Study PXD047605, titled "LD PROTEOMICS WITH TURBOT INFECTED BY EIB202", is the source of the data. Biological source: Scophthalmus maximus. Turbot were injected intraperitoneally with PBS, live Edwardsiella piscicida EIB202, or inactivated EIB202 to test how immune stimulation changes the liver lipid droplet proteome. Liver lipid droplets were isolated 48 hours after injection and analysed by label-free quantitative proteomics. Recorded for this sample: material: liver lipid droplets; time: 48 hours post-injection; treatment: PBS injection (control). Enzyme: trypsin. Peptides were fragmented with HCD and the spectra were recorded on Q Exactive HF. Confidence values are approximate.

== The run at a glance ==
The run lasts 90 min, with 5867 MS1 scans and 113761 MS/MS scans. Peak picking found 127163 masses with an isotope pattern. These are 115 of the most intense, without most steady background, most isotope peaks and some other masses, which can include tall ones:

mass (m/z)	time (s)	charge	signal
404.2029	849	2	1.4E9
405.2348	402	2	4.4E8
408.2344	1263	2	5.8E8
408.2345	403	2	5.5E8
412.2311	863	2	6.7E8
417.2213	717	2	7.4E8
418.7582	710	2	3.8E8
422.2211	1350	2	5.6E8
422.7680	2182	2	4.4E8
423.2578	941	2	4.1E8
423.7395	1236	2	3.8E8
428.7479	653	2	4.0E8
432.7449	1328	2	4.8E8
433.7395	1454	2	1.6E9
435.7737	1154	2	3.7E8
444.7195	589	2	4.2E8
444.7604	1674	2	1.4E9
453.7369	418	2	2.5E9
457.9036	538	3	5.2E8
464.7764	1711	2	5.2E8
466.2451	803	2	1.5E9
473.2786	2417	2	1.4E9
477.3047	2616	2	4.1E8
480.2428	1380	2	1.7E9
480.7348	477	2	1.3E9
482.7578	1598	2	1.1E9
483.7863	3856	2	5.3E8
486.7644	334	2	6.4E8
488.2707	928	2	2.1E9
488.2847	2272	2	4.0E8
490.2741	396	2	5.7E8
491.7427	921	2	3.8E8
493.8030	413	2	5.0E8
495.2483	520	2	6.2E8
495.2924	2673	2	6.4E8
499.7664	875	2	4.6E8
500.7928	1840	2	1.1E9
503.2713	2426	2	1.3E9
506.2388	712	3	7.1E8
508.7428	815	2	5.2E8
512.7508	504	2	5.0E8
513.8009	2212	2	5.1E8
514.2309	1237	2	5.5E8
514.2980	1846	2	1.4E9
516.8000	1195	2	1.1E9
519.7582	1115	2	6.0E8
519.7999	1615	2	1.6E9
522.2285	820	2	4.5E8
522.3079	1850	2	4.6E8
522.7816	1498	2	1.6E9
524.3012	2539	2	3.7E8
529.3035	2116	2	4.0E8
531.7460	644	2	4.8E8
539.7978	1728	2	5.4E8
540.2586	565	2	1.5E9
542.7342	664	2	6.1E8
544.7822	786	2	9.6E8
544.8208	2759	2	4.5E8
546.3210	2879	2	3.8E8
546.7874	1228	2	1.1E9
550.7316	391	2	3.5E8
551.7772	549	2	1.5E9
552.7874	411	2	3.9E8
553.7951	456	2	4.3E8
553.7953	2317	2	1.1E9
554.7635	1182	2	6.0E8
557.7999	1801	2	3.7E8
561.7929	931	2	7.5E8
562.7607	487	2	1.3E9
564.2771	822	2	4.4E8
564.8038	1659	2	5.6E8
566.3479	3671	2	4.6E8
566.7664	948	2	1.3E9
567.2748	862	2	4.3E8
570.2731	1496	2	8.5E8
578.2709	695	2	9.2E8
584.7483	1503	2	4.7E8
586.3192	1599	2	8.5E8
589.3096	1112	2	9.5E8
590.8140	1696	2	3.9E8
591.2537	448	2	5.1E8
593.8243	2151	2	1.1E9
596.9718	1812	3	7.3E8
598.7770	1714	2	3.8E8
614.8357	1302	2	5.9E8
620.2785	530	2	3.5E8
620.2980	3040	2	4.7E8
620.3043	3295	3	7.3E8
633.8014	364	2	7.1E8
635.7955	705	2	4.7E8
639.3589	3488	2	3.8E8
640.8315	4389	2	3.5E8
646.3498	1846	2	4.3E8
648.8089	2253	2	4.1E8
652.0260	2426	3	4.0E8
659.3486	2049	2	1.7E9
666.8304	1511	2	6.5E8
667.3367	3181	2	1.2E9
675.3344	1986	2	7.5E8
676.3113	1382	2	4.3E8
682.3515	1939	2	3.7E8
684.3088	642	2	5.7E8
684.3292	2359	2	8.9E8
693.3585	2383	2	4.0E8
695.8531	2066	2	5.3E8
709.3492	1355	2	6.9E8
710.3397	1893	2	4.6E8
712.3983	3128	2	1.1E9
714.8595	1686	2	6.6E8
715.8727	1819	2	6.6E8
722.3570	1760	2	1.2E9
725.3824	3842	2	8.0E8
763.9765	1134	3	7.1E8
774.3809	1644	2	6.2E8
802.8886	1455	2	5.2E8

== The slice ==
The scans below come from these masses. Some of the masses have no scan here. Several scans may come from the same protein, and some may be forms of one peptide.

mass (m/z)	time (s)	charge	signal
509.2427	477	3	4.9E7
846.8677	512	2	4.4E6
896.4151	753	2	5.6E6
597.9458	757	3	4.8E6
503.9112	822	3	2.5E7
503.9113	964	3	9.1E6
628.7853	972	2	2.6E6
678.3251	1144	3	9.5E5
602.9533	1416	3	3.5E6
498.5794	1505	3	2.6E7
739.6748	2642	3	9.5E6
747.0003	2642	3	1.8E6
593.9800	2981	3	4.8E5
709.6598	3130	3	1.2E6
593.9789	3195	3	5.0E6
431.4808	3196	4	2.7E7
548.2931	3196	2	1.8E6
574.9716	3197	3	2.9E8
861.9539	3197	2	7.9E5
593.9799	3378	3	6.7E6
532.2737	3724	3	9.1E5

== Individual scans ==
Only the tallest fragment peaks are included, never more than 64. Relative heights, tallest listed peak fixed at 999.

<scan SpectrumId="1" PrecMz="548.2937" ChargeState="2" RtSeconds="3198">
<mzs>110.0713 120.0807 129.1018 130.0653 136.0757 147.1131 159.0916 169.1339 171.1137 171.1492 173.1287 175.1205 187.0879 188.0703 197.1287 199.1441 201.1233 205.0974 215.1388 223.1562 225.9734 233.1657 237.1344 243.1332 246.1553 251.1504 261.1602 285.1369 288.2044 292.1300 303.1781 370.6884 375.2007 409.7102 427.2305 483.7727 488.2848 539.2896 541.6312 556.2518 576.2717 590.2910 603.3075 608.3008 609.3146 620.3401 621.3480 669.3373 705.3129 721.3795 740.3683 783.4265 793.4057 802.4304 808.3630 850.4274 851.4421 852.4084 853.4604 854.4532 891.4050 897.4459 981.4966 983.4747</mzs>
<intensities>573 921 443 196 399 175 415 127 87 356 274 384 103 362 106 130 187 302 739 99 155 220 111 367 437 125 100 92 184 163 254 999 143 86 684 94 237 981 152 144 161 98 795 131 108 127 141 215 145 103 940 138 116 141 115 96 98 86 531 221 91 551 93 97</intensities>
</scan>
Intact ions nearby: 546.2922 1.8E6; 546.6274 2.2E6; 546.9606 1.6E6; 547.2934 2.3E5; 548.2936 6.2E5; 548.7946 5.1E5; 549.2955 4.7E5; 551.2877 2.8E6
Ions assigned: y1 (175.1205); y2 (246.1553); y3 (375.2007); y4 (488.2848); y5 (603.3075); y6 (740.3683); y6 2+ (370.6884); y7 (853.4604); y7 2+ (427.2305); y8 2+ (483.7727); b2 (243.1332); b5 (608.3008); b6 (721.3795); b7 (850.4274); b5-H2O (590.2910); a2 (215.1388); p-H2O 2+ (539.2896); internal LH-CO (223.1562); internal LH (251.1504); immonium H (110.0713)
Sequences that fit:
  EILHDLEAR (confidence 99%)
Protein: Myosin-9 (LOC118288546, A0A8D2ZMV8)

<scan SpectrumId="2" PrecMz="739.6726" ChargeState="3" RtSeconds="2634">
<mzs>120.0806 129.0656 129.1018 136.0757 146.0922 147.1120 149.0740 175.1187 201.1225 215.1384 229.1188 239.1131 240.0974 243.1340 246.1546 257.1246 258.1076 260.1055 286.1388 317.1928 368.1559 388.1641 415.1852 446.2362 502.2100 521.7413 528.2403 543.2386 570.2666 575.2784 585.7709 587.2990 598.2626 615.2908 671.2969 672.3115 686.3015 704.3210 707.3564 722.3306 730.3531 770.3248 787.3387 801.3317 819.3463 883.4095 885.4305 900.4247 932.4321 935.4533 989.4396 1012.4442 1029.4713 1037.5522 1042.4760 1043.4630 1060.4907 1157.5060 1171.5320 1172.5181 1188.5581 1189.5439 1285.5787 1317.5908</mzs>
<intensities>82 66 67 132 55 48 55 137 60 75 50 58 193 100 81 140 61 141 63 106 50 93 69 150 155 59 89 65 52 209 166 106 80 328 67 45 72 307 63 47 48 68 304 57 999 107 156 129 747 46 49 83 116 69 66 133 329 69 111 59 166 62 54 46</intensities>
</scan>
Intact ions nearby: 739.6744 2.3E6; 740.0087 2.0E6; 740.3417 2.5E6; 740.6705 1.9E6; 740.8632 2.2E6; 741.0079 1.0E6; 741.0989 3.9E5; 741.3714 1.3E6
Ions assigned: y1 (175.1187); y2 (246.1546); y3 (317.1928); y4 (446.2362); y5 (575.2784); y6 (704.3210); y7 (819.3463); y8 (932.4321); y9 (1060.4907); y10 (1188.5581); y11 (1317.5908); b2 (260.1055); b3 (388.1641); b4 (502.2100); b5 (615.2908); b6 (672.3115); b7 (787.3387); b8 (900.4247); b9 (1029.4713); b11 (1285.5787); y7-H2O (801.3317); y9-H2O (1042.4760); y9-NH3 (1043.4630); y9-H2O 2+ (521.7413); y10-NH3 (1171.5320); y10-H2O 2+ (585.7709); b5-NH3 (598.2626); b9-NH3 (1012.4442); a5 (587.2990); internal DL-CO (201.1225); internal LE-CO (215.1384); internal DL (229.1188); internal EQ-H2O (240.0974); internal LE (243.1340); internal QQ (257.1246); internal EQ (258.1076); internal IGD (286.1388); internal GDLE (415.1852)
Sequences that fit:
  MQQNIGDLEQQLDEEEAAR (confidence 99%)
Protein: Myosin-9 (LOC118288546, A0A8D2ZMV8)

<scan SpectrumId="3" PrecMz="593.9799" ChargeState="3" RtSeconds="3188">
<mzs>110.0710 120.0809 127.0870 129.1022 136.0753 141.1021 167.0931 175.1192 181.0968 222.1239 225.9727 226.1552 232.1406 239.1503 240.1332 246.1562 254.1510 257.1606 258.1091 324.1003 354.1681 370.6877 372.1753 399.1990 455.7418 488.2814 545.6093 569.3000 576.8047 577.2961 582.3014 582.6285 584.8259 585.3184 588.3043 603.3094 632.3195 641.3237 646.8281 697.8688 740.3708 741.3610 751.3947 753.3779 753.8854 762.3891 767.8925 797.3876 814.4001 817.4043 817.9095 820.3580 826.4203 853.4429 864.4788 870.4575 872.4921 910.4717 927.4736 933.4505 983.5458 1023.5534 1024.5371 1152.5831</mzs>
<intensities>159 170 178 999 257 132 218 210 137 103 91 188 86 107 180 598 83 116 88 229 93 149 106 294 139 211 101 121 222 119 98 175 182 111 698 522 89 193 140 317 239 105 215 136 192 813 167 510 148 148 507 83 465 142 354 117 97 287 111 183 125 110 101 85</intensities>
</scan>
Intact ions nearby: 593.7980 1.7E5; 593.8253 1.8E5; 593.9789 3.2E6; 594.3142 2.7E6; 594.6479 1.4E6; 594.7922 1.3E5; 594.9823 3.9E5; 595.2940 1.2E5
Relative to scan 1, the neutral mass is about 684.35 Da heavier. The two peak together, so the shorter may have broken off the longer in the ion source. Shared peaks include scan 1's y1, y2, y4 and y5.
Ions assigned: y1 (175.1192); y2 (246.1562); y4 (488.2814); y5 (603.3094); y6 (797.3876); y6 2+ (399.1990); y7 (910.4717); y7 2+ (455.7418); y8 (1023.5534); y9 2+ (576.8047); y10 2+ (641.3237); y11 2+ (697.8688); y12 2+ (762.3891); y13 2+ (826.4203); b2 (257.1606); b7 (870.4575); b8 (983.5458); b10 2+ (646.8281); b12 2+ (767.8925); y10-H2O 2+ (632.3195); y12-H2O 2+ (753.3779); y13-H2O 2+ (817.4043); y13-NH3 2+ (817.9095); b2-H2O (239.1503); b2-NH3 (240.1332); b2-H2O 2+ (120.0809); p-NH3 3+ (588.3043); internal QE (258.1091); internal ELE-H2O (354.1681); internal ELE (372.1753); immonium H (110.0710); y12-H2O 2+ iso1 (753.8854)
Sequences that fit:
  KQELEEILH(cam)DLEAR (confidence 90%)
Protein: Myosin-9 (LOC118288546, A0A8D2ZMV8)

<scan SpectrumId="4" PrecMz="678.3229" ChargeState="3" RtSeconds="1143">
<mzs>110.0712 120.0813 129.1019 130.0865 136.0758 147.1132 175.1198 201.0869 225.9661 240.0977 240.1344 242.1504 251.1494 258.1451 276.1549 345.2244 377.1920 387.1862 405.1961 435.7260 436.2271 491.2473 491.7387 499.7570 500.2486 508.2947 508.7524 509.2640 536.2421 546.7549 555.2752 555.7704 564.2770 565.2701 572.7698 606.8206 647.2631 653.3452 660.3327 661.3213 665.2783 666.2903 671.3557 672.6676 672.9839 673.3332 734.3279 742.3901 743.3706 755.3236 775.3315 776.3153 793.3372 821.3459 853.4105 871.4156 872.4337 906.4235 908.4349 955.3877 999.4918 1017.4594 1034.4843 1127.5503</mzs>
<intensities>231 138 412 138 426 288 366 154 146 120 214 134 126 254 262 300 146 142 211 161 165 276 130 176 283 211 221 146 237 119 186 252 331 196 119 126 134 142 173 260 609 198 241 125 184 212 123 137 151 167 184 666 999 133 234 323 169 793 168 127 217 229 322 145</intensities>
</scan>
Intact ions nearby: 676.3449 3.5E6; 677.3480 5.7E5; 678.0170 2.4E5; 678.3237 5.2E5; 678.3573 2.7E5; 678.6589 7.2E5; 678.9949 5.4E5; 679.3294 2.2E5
Ions assigned: y1 (147.1132); y2 (276.1549); y3 (405.1961); y4 (536.2421); y5 (665.2783); y6 (793.3372); y7 (906.4235); y8 (1034.4843); b2 (258.1451); b4 (508.2947); b5 (671.3557); b6 (742.3901); b7 (871.4156); b7 2+ (436.2271); b8 (999.4918); b8 2+ (500.2486); b9 (1127.5503); b9 2+ (564.2770); y1-H2O (129.1019); y1-NH3 (130.0865); y3-H2O (387.1862); y5-H2O (647.2631); y6-H2O (775.3315); y6-NH3 (776.3153); y8-NH3 (1017.4594); y9-H2O 2+ (572.7698); b2-H2O (240.1344); b3-H2O (377.1920); b5-H2O (653.3452); b7-H2O (853.4105); b8-H2O 2+ (491.2473); b8-NH3 2+ (491.7387); b9-H2O 2+ (555.2752); b9-NH3 2+ (555.7704); internal AE (201.0869); internal QL (242.1504); internal HL (251.1494); immonium H (110.0712); immonium Y (136.0758)
Sequences that fit:
  EKHLYAEQQLQEMEEK (confidence 90%)
Protein: Myosin-9 (LOC118288546, A0A8D2ZMV8)

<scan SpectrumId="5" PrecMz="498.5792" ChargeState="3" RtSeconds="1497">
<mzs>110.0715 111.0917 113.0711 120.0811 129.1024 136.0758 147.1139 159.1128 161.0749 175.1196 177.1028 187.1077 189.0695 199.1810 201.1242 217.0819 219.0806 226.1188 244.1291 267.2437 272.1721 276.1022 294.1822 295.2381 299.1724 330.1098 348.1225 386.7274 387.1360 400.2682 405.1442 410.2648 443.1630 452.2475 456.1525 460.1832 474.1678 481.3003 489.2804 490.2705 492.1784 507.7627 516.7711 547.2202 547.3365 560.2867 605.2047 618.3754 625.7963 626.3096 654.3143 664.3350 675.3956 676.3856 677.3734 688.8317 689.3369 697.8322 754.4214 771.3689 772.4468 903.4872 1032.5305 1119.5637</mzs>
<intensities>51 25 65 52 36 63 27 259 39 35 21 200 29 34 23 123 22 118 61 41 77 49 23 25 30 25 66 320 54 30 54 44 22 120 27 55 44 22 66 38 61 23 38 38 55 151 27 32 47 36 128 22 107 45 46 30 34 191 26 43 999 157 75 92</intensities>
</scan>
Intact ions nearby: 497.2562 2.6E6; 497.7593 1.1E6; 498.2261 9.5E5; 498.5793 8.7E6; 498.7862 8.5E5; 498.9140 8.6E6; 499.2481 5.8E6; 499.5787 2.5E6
Ions assigned: y1 (175.1196); y2 (272.1721); y3 (400.2682); y4 (547.3365); y5 (618.3754); y6 (675.3956); y7 (772.4468); y7 2+ (386.7274); y8 (903.4872); y8 2+ (452.2475); y9 (1032.5305); y9 2+ (516.7711); y10 (1119.5637); y10 2+ (560.2867); y12 2+ (654.3143); y13 2+ (697.8322); b2 (187.1077); b3 (244.1291); y9-H2O 2+ (507.7627); y13-H2O 2+ (688.8317); b3-H2O (226.1188); a2 (159.1128); internal GM-CO (161.0749); internal GM (189.0695); internal SE (217.0819); internal MS (219.0806); internal SGM (276.1022); internal MSE-H2O (330.1098); internal MSE (348.1225); internal GMSE (405.1442); immonium F (120.0811); y13-H2O 2+ iso1 (689.3369)
Sequences that fit:
  VSGMSEMPGAFKPR (confidence 99%)
Protein: Myosin-9 (LOC118288546, A0A8D2ZMV8)

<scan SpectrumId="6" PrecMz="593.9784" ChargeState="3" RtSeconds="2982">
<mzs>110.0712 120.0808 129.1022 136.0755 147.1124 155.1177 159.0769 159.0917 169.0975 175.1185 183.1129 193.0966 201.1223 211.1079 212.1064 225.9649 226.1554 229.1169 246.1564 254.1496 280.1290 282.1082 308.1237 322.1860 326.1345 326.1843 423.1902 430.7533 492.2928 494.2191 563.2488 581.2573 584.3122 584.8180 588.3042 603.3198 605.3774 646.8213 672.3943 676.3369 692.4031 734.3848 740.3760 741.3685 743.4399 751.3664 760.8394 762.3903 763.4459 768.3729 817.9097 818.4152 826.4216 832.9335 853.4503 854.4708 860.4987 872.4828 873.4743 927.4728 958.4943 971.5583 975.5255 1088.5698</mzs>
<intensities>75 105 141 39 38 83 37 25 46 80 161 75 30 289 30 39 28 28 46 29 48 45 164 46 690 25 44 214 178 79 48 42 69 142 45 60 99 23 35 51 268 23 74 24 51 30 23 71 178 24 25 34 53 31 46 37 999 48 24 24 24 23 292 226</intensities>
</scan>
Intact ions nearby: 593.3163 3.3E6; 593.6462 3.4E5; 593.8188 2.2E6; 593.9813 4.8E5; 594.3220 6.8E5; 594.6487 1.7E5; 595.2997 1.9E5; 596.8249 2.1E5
Ions assigned: y1 (175.1185); y2 (246.1564); y5 (603.3198); y6 (740.3760); y7 (853.4503); y12 2+ (762.3903); y13 2+ (826.4216); b7 (927.4728); b10 2+ (646.8213); y13-NH3 2+ (817.9097); b2-H2O 2+ (120.0808); p-NH3 3+ (588.3042); immonium H (110.0712); y13-NH3 2+ iso1 (818.4152)
Sequences that fit:
  KQELEE(cam)ILHDLEAR (confidence 15%)
  KQELE(cam)EILHDLEAR (confidence 15%)
  KQE(cam)LEEILHDLEAR (confidence 10%)
Protein: Myosin-9 (LOC118288546, A0A8D2ZMV8), if the peptide is right

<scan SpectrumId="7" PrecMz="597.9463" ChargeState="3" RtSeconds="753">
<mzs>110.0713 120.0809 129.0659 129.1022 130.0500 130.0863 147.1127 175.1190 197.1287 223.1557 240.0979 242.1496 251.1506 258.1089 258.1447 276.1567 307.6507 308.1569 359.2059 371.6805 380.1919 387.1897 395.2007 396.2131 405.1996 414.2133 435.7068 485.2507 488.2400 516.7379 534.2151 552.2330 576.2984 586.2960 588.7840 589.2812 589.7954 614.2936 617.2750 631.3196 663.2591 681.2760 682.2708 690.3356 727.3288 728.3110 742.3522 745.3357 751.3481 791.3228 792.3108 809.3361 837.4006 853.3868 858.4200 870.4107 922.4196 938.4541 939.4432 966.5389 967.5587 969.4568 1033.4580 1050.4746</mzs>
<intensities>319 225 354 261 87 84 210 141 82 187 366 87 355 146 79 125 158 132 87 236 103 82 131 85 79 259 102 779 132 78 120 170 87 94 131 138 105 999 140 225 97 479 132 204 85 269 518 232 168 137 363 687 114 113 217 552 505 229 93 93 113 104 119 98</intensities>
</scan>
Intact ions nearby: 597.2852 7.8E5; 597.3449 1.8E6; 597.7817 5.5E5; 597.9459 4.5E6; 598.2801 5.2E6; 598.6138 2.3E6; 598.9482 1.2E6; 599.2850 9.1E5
Against scan 4, this peptide measures about 241.13 Da lighter. Recurring here: that scan's y1, y2 and y3.
Ions assigned: y1 (147.1127); y2 (276.1567); y3 (405.1996); y4 (552.2330); y5 (681.2760); y6 (809.3361); y7 (922.4196); y8 (1050.4746); b2 (251.1506); b3 (414.2133); b4 (485.2507); b5 (614.2936); b5 2+ (307.6507); b6 (742.3522); b6 2+ (371.6805); b7 (870.4107); b7 2+ (435.7068); y1-H2O (129.1022); y1-NH3 (130.0863); y2-H2O (258.1447); y3-H2O (387.1897); y5-CH4SO (617.2750); y5-H2O (663.2591); y6-CH4SO (745.3357); y6-H2O (791.3228); y6-NH3 (792.3108); y7-CH4SO (858.4200); y8-NH3 (1033.4580); y8-H2O 2+ (516.7379); b7-NH3 (853.3868); a2 (223.1557); a5 (586.2960); internal EQ-H2O (240.0979); internal QL (242.1496); internal EQ (258.1089); immonium H (110.0713)
Sequences that fit:
  HLYAEQQLQEM(ox)EEK (confidence 99%)
Protein: Myosin-9 (LOC118288546, A0A8D2ZMV8)

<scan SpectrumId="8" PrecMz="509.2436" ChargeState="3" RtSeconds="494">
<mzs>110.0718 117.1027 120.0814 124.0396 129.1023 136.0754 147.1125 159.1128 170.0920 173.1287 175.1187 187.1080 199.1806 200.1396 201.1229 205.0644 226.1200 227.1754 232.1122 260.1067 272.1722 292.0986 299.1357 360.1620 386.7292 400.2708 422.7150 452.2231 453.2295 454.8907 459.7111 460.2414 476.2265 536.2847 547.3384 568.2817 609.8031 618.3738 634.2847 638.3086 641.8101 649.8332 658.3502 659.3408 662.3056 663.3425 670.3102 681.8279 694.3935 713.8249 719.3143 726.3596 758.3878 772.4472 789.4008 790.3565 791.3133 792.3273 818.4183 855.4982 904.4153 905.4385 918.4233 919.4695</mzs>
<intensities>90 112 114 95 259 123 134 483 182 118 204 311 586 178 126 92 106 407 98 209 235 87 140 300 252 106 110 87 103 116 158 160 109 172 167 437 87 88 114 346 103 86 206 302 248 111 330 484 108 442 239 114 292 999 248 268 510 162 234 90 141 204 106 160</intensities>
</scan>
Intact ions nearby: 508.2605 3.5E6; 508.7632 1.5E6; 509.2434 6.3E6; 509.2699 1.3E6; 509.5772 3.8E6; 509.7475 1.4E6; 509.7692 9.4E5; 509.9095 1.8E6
Compared with scan 5, the neutral mass is about 31.99 Da heavier. The peaks in common include that scan's b2, y1, y2, y3, y4, y5, y7 and y7 2+. Shifted by that mass, divided by the ion's charge: that scan's y12 2+ to 670.3102, y13 2+ to 713.8249.
Ions assigned: y1 (175.1187); y2 (272.1722); y3 (400.2708); y4 (547.3384); y5 (618.3738); y7 (772.4472); y7 2+ (386.7292); y8 (919.4695); y8 2+ (460.2414); y10 2+ (568.2817); y11 2+ (641.8101); y12 2+ (670.3102); y13 2+ (713.8249); b2 (187.1080); y10-CH4SO 2+ (536.2847); y11-CH4SO 2+ (609.8031); y12-CH4SO 2+ (638.3086); y13-CH4SO 2+ (681.8279); b3-H2O (226.1200); a2 (159.1128); internal SGM(ox) (292.0986); immonium F (120.0814)
Sequences that fit:
  VSGM(ox)SEM(ox)PGAFKPR (confidence 99%)
Protein: Myosin-9 (LOC118288546, A0A8D2ZMV8)

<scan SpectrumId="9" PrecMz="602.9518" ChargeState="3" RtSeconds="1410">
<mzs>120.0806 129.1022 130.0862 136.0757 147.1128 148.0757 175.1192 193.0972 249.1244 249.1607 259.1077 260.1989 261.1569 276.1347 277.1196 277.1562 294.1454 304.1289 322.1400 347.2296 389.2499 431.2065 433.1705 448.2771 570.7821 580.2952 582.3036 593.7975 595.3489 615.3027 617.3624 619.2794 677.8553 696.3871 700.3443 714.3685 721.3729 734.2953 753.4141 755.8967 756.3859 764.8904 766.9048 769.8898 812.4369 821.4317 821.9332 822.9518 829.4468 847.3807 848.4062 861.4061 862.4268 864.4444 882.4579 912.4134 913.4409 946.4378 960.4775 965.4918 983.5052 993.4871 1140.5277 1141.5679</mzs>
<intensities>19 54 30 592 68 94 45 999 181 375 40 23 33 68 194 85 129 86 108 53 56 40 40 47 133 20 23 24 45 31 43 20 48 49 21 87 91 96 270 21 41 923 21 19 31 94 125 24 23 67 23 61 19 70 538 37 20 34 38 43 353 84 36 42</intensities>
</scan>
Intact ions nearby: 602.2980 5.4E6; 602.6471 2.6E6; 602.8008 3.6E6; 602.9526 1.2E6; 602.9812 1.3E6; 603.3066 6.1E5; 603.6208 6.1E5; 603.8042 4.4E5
Ions assigned: y1 (147.1128); y2 (261.1569); y5 (619.2794); y6 (734.2953); y7 (847.3807); y8 (946.4378); b5 (615.3027); b6 (714.3685); b7 (861.4061); b7 2+ (431.2065); b8 (960.4775); y1-H2O (129.1022); y1-NH3 (130.0862)
Sequences that fit:
  KIEDEVM(ox)VLDDQN(deam)NK (confidence 55%)
  KIEDEVM(ox)VLDDQNN(deam)K (confidence 15%)
  KIEDEVM(ox)VLDDQ(deam)NNK (confidence 10%)
Protein: Myosin-9 (LOC118288546, A0A8D2ZMV8), if the peptide is right

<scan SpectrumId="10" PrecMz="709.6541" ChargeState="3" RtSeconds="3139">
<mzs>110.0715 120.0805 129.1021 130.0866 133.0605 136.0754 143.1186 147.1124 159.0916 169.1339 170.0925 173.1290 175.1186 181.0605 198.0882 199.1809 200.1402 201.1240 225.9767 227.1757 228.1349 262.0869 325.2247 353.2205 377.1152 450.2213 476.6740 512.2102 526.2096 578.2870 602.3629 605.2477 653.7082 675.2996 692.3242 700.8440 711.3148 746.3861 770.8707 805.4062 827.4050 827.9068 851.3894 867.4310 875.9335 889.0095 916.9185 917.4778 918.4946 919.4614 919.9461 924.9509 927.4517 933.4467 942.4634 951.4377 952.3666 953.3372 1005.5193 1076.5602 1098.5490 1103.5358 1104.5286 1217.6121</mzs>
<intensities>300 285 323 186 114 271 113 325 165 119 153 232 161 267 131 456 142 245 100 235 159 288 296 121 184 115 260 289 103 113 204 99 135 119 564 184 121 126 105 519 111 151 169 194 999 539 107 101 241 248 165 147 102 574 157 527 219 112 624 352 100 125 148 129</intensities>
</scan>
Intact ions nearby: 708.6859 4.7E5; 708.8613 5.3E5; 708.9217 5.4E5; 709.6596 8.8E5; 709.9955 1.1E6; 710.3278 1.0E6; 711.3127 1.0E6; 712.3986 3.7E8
Ions assigned: y1 (147.1124); y4 (450.2213); y5 (578.2870); y6 (692.3242); y7 (805.4062); y8 (918.4946); y9 (1005.5193); y10 (1076.5602); y14 2+ (770.8707); y15 2+ (827.4050); y16 2+ (875.9335); y17 2+ (933.4467); b2 (262.0869); b3 (377.1152); y1-H2O (129.1021); y1-NH3 (130.0866); y6-NH3 (675.2996); y16-NH3 2+ (867.4310); y17-NH3 2+ (924.9509); b2-CH4SO (198.0882); y15 2+ iso1 (827.9068)
Sequences that fit:
  NM(ox)DPLNDNVASLLNQSTDK + a sodium ion in place of a proton (+21.982 Da) (site open) (confidence 90%)
Protein: Myosin-9 (LOC118288546, A0A8D2ZMV8)

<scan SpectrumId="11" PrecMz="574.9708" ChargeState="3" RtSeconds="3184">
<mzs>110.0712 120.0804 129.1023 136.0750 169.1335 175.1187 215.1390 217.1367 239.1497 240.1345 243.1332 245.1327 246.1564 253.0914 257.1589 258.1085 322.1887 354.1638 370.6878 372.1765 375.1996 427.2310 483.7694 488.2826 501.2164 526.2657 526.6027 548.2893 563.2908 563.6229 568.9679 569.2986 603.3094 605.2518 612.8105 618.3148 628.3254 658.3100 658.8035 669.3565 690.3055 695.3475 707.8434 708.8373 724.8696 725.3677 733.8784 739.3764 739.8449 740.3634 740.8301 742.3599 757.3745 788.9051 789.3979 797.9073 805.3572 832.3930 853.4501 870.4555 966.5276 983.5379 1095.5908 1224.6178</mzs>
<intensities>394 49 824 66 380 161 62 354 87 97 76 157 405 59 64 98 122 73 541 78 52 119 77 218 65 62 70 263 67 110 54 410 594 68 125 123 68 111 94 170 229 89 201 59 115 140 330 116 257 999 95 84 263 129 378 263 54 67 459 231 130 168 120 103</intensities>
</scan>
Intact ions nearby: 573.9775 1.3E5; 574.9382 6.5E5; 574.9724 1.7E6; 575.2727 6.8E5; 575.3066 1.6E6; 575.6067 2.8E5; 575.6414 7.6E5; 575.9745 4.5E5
Against scan 3, this peptide measures about 57.03 Da lighter. Recurring here: that scan's b2, b7, b8, y1, y2, y4 and y5. Moved by the same mass, divided by the ion's charge: that scan's b10 2+ to 618.3148, b12 2+ to 739.3764, y6 to 740.3634, y6 2+ to 370.6878, y7 to 853.4501.
Ions assigned: y1 (175.1187); y2 (246.1564); y3 (375.1996); y4 (488.2826); y5 (603.3094); y6 (740.3634); y6 2+ (370.6878); y7 (853.4501); y7 2+ (427.2310); y8 (966.5276); y8 2+ (483.7694); y9 (1095.5908); y9 2+ (548.2893); y10 (1224.6178); y10 2+ (612.8105); y11 2+ (669.3565); y12 2+ (733.8784); y13 2+ (797.9073); b2 (257.1589); b5 (628.3254); b6 (757.3745); b7 (870.4555); b8 (983.5379); b10 2+ (618.3148); b12 2+ (739.3764); y12-H2O 2+ (724.8696); y12-NH3 2+ (725.3677); y13-H2O 2+ (788.9051); y13-NH3 2+ (789.3979); b2-H2O (239.1497); b2-NH3 (240.1345); b2-H2O 2+ (120.0804); p-H2O 3+ (568.9679); p-NH3 3+ (569.2986); internal EL-CO (215.1390); internal EL (243.1332); internal HD (253.0914); internal QE (258.1085); internal ELE-H2O (354.1638); internal ELE (372.1765); internal ELEE (501.2164); immonium H (110.0712)
Sequences that fit:
  KQELEEILHDLEAR (confidence 99%)
Protein: Myosin-9 (LOC118288546, A0A8D2ZMV8)

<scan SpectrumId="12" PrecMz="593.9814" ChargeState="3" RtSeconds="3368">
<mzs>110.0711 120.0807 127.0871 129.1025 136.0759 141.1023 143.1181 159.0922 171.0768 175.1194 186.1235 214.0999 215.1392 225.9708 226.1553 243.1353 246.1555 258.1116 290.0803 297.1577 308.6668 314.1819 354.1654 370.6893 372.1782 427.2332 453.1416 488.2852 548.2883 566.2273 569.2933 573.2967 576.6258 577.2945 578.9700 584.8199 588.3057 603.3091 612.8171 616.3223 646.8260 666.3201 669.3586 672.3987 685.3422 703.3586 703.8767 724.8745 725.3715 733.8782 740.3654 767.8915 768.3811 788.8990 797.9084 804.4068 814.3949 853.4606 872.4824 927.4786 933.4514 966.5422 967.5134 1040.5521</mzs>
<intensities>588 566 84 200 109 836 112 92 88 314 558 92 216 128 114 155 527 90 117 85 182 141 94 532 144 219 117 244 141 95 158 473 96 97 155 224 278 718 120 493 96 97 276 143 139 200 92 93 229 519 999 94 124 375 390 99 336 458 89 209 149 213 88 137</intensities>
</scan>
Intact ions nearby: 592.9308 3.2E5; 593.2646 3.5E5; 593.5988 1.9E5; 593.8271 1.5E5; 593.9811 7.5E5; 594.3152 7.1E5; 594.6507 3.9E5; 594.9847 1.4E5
Same precursor as scan 3, but 3 min later. A modification may sit on another residue here, which would move the fragments between the two sites. Shared peaks include scan 3's b10 2+, b12 2+, y1, y2, y4 and y5.
Ions assigned: y1 (175.1194); y2 (246.1555); y4 (488.2852); y5 (603.3091); y6 (740.3654); y6 2+ (370.6893); y7 (853.4606); y7 2+ (427.2332); y8 (966.5422); y9 2+ (548.2883); y10 2+ (612.8171); y11 2+ (669.3586); y12 2+ (733.8782); y13 2+ (797.9084); b2 (314.1819); b5 (685.3422); b6 (814.3949); b7 (927.4786); b8 (1040.5521); b10 2+ (646.8260); b11 2+ (703.3586); b12 2+ (767.8915); y12-H2O 2+ (724.8745); y12-NH3 2+ (725.3715); y13-H2O 2+ (788.8990); b2-NH3 (297.1577); p-NH3 3+ (588.3057); internal EL-CO (215.1392); internal EL (243.1353); internal ELE-H2O (354.1654); internal ELE (372.1782); immonium H (110.0711)
Sequences that fit:
  K(cam)QELEEILHDLEAR (confidence 55%)
  (cam)-KQELEEILHDLEAR (confidence 30%)
Protein: Myosin-9 (LOC118288546, A0A8D2ZMV8)

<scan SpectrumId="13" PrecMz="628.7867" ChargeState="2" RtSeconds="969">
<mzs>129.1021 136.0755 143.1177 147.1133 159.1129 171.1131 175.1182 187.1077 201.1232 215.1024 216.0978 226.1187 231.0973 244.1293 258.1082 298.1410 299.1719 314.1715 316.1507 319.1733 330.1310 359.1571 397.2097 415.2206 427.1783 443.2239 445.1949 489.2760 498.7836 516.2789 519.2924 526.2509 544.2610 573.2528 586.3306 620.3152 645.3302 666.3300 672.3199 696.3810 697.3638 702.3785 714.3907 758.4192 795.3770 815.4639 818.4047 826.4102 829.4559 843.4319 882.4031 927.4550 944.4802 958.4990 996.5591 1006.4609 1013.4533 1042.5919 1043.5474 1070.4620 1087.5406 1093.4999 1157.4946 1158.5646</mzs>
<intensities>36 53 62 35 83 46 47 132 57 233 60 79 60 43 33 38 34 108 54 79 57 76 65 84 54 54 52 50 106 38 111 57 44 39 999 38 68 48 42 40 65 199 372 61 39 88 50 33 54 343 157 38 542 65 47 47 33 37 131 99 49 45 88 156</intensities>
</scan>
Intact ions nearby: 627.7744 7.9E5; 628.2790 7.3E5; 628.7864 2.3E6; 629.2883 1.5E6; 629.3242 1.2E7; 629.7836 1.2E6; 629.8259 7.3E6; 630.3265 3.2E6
Compared with scan 5, this peptide measures about 237.16 Da lighter. Shared peaks include scan 5's b2 and b3. Moved by the same mass: scan 5's y8 to 666.3300 (y6 here), y9 to 795.3770 (y7 here), y10 to 882.4031 (y8 here).
Ions assigned: y1 (147.1133); y5 (519.2924); y6 (666.3300); y7 (795.3770); y8 (882.4031); y9 (1013.4533); y10 (1070.4620); y11 (1157.4946); b2 (187.1077); b3 (244.1293); y1-H2O (129.1021); y8-CH4SO (818.4047); y10-CH4SO (1006.4609); y11-CH4SO (1093.4999); b3-H2O (226.1187); a2 (159.1129)
Sequences that fit:
  VSGMSEM(ox)PGAFK (confidence 90%)
Protein: Myosin-9 (LOC118288546, A0A8D2ZMV8)

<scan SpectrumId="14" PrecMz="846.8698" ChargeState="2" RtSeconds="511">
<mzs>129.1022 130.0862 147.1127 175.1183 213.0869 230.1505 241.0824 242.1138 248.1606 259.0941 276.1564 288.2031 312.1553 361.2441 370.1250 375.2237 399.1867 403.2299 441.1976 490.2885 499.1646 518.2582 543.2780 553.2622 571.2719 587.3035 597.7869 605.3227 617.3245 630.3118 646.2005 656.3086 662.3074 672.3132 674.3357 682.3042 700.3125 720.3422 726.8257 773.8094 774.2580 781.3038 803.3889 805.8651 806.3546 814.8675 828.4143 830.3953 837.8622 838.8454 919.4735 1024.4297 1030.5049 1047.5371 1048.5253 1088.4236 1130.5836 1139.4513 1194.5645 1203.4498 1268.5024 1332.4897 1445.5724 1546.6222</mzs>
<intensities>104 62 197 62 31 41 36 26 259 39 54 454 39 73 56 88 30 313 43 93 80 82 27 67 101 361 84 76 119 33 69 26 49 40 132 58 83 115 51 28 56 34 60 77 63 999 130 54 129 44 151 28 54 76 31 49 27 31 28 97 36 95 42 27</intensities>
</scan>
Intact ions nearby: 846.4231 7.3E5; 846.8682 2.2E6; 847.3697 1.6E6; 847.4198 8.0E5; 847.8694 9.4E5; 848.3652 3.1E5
Ions assigned: y1 (147.1127); y2 (248.1606); y3 (361.2441); y4 (490.2885); y6 (720.3422); y8 (919.4735); y9 (1047.5371); y10 (1194.5645); y10 2+ (597.7869); y11 2+ (662.3074); y12 2+ (726.8257); b2 (241.0824); b3 (370.1250); b4 (499.1646); b5 (646.2005); b6 (774.2580); b9 (1088.4236); b10 (1203.4498); b11 (1332.4897); b12 (1445.5724); b13 (1546.6222); b13 2+ (773.8094); y1-H2O (129.1022); y1-NH3 (130.0862); y2-H2O (230.1505); y5-H2O (587.3035); y9-NH3 (1030.5049); y11-CH4SO 2+ (630.3118); b7-CH4SO (781.3038); b10-CH4SO (1139.4513); a2 (213.0869); p-CH4SO 2+ (814.8675); p-H2O 2+ (837.8622); internal EE (259.0941)
Sequences that fit:
  (pyro)-QEEEM(ox)QAKDDELTK (confidence 99%)
Protein: Myosin-9 (LOC118288546, A0A8D2ZMV8)

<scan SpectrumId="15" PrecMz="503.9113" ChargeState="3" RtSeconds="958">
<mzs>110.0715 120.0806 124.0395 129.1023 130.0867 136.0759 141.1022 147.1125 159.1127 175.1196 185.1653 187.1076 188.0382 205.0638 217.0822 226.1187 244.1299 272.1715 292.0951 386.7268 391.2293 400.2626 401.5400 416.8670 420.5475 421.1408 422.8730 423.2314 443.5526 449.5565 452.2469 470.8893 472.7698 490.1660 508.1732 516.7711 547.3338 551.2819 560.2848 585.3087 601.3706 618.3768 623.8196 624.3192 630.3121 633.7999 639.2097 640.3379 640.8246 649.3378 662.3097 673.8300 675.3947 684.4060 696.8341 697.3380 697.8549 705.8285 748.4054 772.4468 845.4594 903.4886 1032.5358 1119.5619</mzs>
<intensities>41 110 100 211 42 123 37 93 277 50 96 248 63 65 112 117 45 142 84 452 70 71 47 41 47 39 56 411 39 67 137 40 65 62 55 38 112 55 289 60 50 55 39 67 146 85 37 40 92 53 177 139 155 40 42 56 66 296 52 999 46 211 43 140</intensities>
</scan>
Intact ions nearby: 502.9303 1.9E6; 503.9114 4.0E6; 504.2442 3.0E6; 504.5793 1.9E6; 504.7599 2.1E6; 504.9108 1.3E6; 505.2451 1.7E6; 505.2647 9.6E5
Compared with scan 8, this peptide measures about 16.00 Da lighter. Recurring here: scan 8's b2, y1, y2, y3, y4, y5, y7 and y7 2+. Moved by the same mass, divided by the ion's charge: scan 8's y8 to 903.4886, y8 2+ to 452.2469, y10 2+ to 560.2848, y11 2+ to 633.7999, y12 2+ to 662.3097.
Ions assigned: y1 (175.1196); y2 (272.1715); y3 (400.2626); y4 (547.3338); y5 (618.3768); y6 (675.3947); y7 (772.4468); y7 2+ (386.7268); y8 (903.4886); y8 2+ (452.2469); y9 (1032.5358); y9 2+ (516.7711); y10 (1119.5619); y10 2+ (560.2848); y11 2+ (633.7999); y11 3+ (422.8730); y12 2+ (662.3097); y13 2+ (705.8285); y13 3+ (470.8893); b2 (187.1076); b3 (244.1299); y10-H2O 2+ (551.2819); y12-CH4SO 2+ (630.3121); y13-CH4SO 2+ (673.8300); b3-H2O (226.1187); a2 (159.1127); internal GM(ox) (205.0638); internal SE (217.0822); internal SGM(ox) (292.0951); internal GM(ox)SE (421.1408); immonium F (120.0806)
Sequences that fit:
  VSGM(ox)SEMPGAFKPR (confidence 99%)
Protein: Myosin-9 (LOC118288546, A0A8D2ZMV8)

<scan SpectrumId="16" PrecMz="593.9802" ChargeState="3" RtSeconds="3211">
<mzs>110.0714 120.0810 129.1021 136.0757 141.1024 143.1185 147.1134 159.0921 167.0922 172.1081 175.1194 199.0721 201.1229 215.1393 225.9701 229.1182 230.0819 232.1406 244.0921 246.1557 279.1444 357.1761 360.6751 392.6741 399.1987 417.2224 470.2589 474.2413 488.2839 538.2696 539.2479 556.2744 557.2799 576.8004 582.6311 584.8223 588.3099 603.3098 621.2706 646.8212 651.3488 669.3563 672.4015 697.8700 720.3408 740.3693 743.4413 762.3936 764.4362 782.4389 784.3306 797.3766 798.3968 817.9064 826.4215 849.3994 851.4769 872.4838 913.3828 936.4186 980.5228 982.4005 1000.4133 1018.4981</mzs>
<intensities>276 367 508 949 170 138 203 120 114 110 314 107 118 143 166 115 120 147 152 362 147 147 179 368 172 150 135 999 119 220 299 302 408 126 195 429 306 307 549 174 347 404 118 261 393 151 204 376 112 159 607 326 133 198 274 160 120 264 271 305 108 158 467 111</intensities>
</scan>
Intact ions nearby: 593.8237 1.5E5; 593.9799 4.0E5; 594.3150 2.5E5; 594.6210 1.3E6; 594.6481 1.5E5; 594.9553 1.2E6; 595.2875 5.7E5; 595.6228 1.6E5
Same precursor as scan 3 and at about the same time. Shared peaks include scan 3's y4, y5, y6, y6 2+, y9 2+, y11 2+, y12 2+ and y13 2+.
Ions assigned: y1 (175.1194); y2 (246.1557); y4 (488.2839); y5 (603.3098); y6 (797.3766); y6 2+ (399.1987); y9 2+ (576.8004); y11 2+ (697.8700); y12 2+ (762.3936); y13 2+ (826.4215); b10 2+ (646.8212); y13-NH3 2+ (817.9064); b2-H2O 2+ (120.0810); p-NH3 3+ (588.3099); immonium H (110.0714)
Sequences that fit:
  KQELEEILH(cam)DLEAR (confidence 65%)
  KQELEE(cam)ILHDLEAR (confidence 5%)
Protein: Myosin-9 (LOC118288546, A0A8D2ZMV8), if the peptide is right

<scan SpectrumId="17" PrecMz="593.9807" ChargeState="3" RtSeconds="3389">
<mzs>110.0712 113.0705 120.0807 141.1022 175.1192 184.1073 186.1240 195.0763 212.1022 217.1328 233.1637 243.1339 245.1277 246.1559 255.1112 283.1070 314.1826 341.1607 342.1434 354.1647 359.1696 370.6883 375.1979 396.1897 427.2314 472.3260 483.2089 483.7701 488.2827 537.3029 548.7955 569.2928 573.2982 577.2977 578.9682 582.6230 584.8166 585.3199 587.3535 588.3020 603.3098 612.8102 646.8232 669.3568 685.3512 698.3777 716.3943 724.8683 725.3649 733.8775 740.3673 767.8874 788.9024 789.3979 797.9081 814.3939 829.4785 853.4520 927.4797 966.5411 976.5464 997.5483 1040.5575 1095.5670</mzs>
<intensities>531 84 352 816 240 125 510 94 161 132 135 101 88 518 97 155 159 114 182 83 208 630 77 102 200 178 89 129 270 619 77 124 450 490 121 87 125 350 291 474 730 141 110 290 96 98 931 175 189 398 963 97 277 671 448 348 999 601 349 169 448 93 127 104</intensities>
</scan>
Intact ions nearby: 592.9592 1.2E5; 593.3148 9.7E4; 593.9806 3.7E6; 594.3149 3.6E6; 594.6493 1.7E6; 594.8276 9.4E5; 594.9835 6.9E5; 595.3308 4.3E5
Ions assigned: y1 (175.1192); y2 (246.1559); y3 (375.1979); y4 (488.2827); y5 (603.3098); y6 (740.3673); y6 2+ (370.6883); y7 (853.4520); y7 2+ (427.2314); y8 (966.5411); y8 2+ (483.7701); y10 2+ (612.8102); y11 2+ (669.3568); y12 2+ (733.8775); y13 2+ (797.9081); b1 (186.1240); b2 (314.1826); b5 (685.3512); b6 (814.3939); b7 (927.4797); b8 (1040.5575); b10 2+ (646.8232); b12 2+ (767.8874); y12-H2O 2+ (724.8683); y12-NH3 2+ (725.3649); y13-H2O 2+ (788.9024); y13-NH3 2+ (789.3979); p-NH3 3+ (588.3020); internal EL (243.1339); immonium H (110.0712)
Sequences that fit:
  (cam)-KQELEEILHDLEAR (confidence 45%)
  K(cam)QELEEILHDLEAR (confidence 45%)
Protein: Myosin-9 (LOC118288546, A0A8D2ZMV8)

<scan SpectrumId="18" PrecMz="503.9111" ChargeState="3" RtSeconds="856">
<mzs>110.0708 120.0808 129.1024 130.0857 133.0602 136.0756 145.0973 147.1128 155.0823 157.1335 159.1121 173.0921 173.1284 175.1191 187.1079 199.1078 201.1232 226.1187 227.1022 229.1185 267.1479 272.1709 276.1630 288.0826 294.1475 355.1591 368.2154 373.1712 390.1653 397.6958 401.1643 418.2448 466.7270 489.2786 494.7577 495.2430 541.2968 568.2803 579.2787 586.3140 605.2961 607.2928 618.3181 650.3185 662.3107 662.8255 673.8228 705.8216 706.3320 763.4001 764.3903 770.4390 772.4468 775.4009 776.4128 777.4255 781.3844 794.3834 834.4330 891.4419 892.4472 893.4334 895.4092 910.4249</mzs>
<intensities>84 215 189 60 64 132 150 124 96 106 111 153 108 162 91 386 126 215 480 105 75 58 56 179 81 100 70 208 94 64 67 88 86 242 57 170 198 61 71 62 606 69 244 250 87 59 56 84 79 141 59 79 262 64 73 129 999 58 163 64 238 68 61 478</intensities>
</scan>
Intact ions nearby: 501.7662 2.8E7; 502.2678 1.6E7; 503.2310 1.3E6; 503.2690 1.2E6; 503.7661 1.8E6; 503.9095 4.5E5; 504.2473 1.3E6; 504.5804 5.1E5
Same precursor as scan 15, but 2 min earlier. A modification may sit on another residue here, which would move the fragments between the two sites. Shared peaks include scan 15's b2, y1, y2, y7, y12 2+ and y13 2+.
Ions assigned: y1 (175.1191); y2 (272.1709); y7 (772.4468); y10 2+ (568.2803); y12 2+ (662.3107); y13 2+ (705.8216); b2 (187.1079); b3-H2O (226.1187); a2 (159.1121); immonium F (120.0808)
Sequences that fit:
  VSGMSEM(ox)PGAFKPR (confidence 90%)
Protein: Myosin-9 (LOC118288546, A0A8D2ZMV8)
Likely also present: ATALAIM(ox)GDK [z=2] - y1 (147.1128); b2 (173.0921); y5 (579.2787); y6 (650.3185); y7 (763.4001); y8 (834.4330)

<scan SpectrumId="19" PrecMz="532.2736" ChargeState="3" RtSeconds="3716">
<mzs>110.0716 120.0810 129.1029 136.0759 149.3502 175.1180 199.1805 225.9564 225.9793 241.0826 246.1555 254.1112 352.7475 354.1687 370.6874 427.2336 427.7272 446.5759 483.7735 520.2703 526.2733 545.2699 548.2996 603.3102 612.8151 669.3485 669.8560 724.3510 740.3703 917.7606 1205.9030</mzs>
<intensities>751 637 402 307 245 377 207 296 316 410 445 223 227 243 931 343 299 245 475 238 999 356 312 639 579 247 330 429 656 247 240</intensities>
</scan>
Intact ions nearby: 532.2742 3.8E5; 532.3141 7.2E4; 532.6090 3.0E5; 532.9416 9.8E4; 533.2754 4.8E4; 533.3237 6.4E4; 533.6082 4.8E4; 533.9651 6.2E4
Relative to scan 11, the neutral mass is about 128.09 Da lighter. Shared peaks include that scan's y5, y6, y6 2+, y7 2+, y8 2+, y9 2+, y10 2+ and y11 2+.
Ions assigned: y1 (175.1180); y2 (246.1555); y5 (603.3102); y6 (740.3703); y6 2+ (370.6874); y7 2+ (427.2336); y8 2+ (483.7735); y9 2+ (548.2996); y10 2+ (612.8151); y11 2+ (669.3485); y11 3+ (446.5759); b2-NH3 (241.0826); b3-NH3 (354.1687); b6-H2O (724.3510); b9-H2O 2+ (545.2699); p-H2O 3+ (526.2733); immonium H (110.0716); y11 2+ iso1 (669.8560)
Sequences that fit:
  QELEEILHDLEAR (confidence 99%)
Protein: Myosin-9 (LOC118288546, A0A8D2ZMV8)

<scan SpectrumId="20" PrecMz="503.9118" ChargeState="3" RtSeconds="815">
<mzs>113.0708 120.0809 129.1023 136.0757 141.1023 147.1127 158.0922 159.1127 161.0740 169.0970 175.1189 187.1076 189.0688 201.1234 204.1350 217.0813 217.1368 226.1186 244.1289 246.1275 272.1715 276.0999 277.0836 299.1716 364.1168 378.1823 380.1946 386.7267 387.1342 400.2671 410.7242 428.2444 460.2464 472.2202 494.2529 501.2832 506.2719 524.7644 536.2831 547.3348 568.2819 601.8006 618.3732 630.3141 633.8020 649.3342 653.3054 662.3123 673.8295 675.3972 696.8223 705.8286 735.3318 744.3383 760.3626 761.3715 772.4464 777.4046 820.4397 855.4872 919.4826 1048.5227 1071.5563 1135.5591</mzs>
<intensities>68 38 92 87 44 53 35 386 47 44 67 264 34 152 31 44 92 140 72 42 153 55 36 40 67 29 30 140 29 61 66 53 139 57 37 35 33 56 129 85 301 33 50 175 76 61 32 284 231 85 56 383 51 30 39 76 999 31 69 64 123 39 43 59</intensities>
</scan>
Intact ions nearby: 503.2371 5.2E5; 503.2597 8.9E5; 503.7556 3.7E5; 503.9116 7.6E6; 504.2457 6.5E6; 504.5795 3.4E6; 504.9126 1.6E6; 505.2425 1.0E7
The same precursor as scan 15, but 2 min earlier. A modification may sit on another residue here, which would move the fragments between the two sites. The peaks in common include that scan's y4, y5, y6, y7, y7 2+, y11 2+, y12 2+ and y13 2+.
Ions assigned: y1 (175.1189); y2 (272.1715); y3 (400.2671); y4 (547.3348); y5 (618.3732); y6 (675.3972); y7 (772.4464); y7 2+ (386.7267); y8 (919.4826); y8 2+ (460.2464); y9 (1048.5227); y9 2+ (524.7644); y10 (1135.5591); y10 2+ (568.2819); y11 2+ (633.8020); y12 2+ (662.3123); y13 2+ (705.8286); b2 (187.1076); b3 (244.1289); y1-NH3 (158.0922); y8-CH4SO (855.4872); y8-CH4SO 2+ (428.2444); y10-CH4SO (1071.5563); y10-CH4SO 2+ (536.2831); y11-CH4SO 2+ (601.8006); y12-CH4SO 2+ (630.3141); y12-H2O 2+ (653.3054); y13-CH4SO 2+ (673.8295); y13-H2O 2+ (696.8223); b2-H2O (169.0970); b3-H2O (226.1186); a2 (159.1127); internal GM-CO (161.0740); internal GM (189.0688); internal SE (217.0813); internal SGM (276.0999); internal EM(ox) (277.0836); internal SEM(ox) (364.1168); internal PGAFK (501.2832); immonium F (120.0809)
Sequences that fit:
  VSGMSEM(ox)PGAFKPR (confidence 99%)
Protein: Myosin-9 (LOC118288546, A0A8D2ZMV8)

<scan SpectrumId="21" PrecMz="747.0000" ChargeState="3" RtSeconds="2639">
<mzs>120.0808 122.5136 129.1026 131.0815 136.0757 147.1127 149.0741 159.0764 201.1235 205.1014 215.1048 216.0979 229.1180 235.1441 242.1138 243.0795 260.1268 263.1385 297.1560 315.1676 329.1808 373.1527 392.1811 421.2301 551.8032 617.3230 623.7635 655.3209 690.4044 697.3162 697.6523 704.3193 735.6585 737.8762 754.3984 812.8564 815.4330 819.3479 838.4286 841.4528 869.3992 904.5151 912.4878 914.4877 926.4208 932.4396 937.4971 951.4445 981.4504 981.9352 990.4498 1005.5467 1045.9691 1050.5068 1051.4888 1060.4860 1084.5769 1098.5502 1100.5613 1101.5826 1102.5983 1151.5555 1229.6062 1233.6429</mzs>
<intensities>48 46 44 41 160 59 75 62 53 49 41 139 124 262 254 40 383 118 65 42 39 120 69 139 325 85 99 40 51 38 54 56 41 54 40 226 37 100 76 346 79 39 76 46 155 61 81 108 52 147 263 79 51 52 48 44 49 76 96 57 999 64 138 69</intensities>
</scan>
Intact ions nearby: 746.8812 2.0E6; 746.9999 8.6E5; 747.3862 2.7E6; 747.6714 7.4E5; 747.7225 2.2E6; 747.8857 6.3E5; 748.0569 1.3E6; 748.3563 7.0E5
Ions assigned: y6 (704.3193); y7 (819.3479); y8 (932.4396); y9 (1060.4860); y14 2+ (812.8564); y15 2+ (869.3992); y16 2+ (926.4208); y17 2+ (990.4498); y17-H2O 2+ (981.4504); y17-NH3 2+ (981.9352); y18-NH3 2+ (1045.9691); b2-NH3 (243.0795)
Sequences that fit:
  MQQNIGDLEQQLDEEEAAR, carrying a sodium ion in place of a proton (+21.982 Da) at an undetermined site (confidence 40%)
Protein: Myosin-9 (LOC118288546, A0A8D2ZMV8), if the peptide is right

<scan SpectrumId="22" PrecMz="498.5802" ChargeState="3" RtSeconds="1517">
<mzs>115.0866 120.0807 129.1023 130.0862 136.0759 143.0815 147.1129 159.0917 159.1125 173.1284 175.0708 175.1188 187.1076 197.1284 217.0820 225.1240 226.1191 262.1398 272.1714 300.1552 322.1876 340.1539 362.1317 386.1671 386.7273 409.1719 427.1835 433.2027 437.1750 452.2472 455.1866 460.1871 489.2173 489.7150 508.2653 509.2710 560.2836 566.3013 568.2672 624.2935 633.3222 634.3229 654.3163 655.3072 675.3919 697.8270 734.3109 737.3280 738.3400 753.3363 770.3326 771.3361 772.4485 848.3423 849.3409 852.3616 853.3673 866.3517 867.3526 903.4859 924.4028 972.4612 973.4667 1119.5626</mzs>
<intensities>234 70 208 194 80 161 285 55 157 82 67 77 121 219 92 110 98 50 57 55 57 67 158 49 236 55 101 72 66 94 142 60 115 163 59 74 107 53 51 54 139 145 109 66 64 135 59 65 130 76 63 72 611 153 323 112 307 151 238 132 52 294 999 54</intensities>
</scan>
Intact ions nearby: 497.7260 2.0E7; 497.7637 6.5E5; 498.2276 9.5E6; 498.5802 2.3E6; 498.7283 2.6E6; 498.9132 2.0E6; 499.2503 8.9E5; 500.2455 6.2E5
Same precursor as scan 5 and at about the same time. Shared peaks include that scan's y7, y7 2+, y8, y8 2+, y10, y10 2+, y12 2+ and y13 2+.
Ions assigned: y1 (175.1188); y2 (272.1714); y6 (675.3919); y7 (772.4485); y7 2+ (386.7273); y8 (903.4859); y8 2+ (452.2472); y10 (1119.5626); y10 2+ (560.2836); y12 2+ (654.3163); y13 2+ (697.8270); b2 (187.1076); b3-H2O (226.1191); a2 (159.1125); immonium F (120.0807)
Sequences that fit:
  VSGMSEMPGAFKPR (confidence 99%)
Protein: Myosin-9 (LOC118288546, A0A8D2ZMV8)

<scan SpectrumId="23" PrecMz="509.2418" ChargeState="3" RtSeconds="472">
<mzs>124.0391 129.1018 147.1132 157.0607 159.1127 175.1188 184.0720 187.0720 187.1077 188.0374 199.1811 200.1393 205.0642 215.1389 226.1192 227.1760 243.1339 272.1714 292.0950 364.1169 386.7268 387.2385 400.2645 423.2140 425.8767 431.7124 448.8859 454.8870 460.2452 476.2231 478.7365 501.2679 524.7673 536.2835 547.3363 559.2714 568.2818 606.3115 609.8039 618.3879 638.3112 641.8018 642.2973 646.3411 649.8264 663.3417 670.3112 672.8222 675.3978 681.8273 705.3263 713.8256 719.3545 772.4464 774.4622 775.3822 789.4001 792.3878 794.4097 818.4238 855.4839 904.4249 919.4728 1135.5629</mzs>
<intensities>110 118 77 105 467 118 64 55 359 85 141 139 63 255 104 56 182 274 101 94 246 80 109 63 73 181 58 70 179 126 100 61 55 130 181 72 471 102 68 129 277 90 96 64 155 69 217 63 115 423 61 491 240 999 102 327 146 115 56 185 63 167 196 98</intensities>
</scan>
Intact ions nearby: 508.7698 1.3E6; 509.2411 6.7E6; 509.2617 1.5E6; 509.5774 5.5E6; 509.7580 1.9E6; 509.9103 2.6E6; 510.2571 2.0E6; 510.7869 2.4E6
Same precursor as scan 8 and at about the same time. Shared peaks include that scan's y4, y7, y7 2+, y8 2+, y10 2+, y11 2+, y12 2+ and y13 2+.
Ions assigned: y1 (175.1188); y2 (272.1714); y3 (400.2645); y4 (547.3363); y6 (675.3978); y7 (772.4464); y7 2+ (386.7268); y8 2+ (460.2452); y9 2+ (524.7673); y10 (1135.5629); y10 2+ (568.2818); y11 2+ (641.8018); y12 2+ (670.3112); y13 2+ (713.8256); y13 3+ (476.2231); b2 (187.1077); y8-CH4SO (855.4839); y10-CH4SO 2+ (536.2835); y10-H2O 2+ (559.2714); y11-CH4SO 2+ (609.8039); y12-CH4SO 2+ (638.3112); y13-CH4SO 2+ (681.8273); b3-H2O (226.1192); a2 (159.1127); internal GM(ox) (205.0642); internal SGM(ox) (292.0950); internal M(ox)SE (364.1169); y11 2+ iso1 (642.2973)
Sequences that fit:
  VSGM(ox)SEM(ox)PGAFKPR (confidence 99%)
Protein: Myosin-9 (LOC118288546, A0A8D2ZMV8)

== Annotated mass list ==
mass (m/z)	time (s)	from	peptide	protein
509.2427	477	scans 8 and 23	VSGM(ox)SEM(ox)PGAFKPR	Myosin-9 (A0A8D2ZMV8)
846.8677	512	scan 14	(pyro)-QEEEM(ox)QAKDDELTK	Myosin-9 (A0A8D2ZMV8)
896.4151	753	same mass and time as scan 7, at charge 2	HLYAEQQLQEM(ox)EEK	Myosin-9 (A0A8D2ZMV8)
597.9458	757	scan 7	HLYAEQQLQEM(ox)EEK	Myosin-9 (A0A8D2ZMV8)
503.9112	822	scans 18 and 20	VSGMSEM(ox)PGAFKPR	Myosin-9 (A0A8D2ZMV8)
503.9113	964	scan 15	VSGM(ox)SEMPGAFKPR	Myosin-9 (A0A8D2ZMV8)
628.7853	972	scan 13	VSGMSEM(ox)PGAFK	Myosin-9 (A0A8D2ZMV8)
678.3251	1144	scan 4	EKHLYAEQQLQEMEEK	Myosin-9 (A0A8D2ZMV8)
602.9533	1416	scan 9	KIEDEVM(ox)VLDDQN(deam)NK (uncertain)	Myosin-9 (A0A8D2ZMV8), if the peptide is right
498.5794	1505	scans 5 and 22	VSGMSEMPGAFKPR	Myosin-9 (A0A8D2ZMV8)
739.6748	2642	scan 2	MQQNIGDLEQQLDEEEAAR	Myosin-9 (A0A8D2ZMV8)
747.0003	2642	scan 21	MQQNIGDLEQQLDEEEAAR plus a sodium ion in place of a proton (+21.982 Da), site not determined (only a guess)	Myosin-9 (A0A8D2ZMV8), if the peptide is right
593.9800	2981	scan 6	KQELEE(cam)ILHDLEAR (only a guess)	Myosin-9 (A0A8D2ZMV8), if the peptide is right
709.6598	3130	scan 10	NM(ox)DPLNDNVASLLNQSTDK with a sodium ion in place of a proton (+21.982 Da); the site is not settled	Myosin-9 (A0A8D2ZMV8)
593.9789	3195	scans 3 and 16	KQELEEILH(cam)DLEAR	Myosin-9 (A0A8D2ZMV8)
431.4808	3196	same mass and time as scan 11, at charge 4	KQELEEILHDLEAR	Myosin-9 (A0A8D2ZMV8)
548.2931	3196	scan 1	EILHDLEAR	Myosin-9 (A0A8D2ZMV8)
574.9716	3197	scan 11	KQELEEILHDLEAR	Myosin-9 (A0A8D2ZMV8)
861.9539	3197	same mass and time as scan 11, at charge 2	KQELEEILHDLEAR	Myosin-9 (A0A8D2ZMV8)
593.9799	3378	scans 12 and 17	K(cam)QELEEILHDLEAR (site uncertain)	Myosin-9 (A0A8D2ZMV8)
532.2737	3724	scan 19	QELEEILHDLEAR	Myosin-9 (A0A8D2ZMV8)

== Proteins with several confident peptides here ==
- Scans 1, 2, 3, 4, 5, 7, 8, 10, 11, 12, 13, 14, 15, 17, 18, 19, 20, 22 and 23: 10 peptides of Myosin-9 (LOC118288546, A0A8D2ZMV8). These scans cover residues 593-611, 629-642, 846-859, 862-877, 913-926 and 944-962 of its 1959 residues. Scans 6, 9, 16 and 21 may belong here too.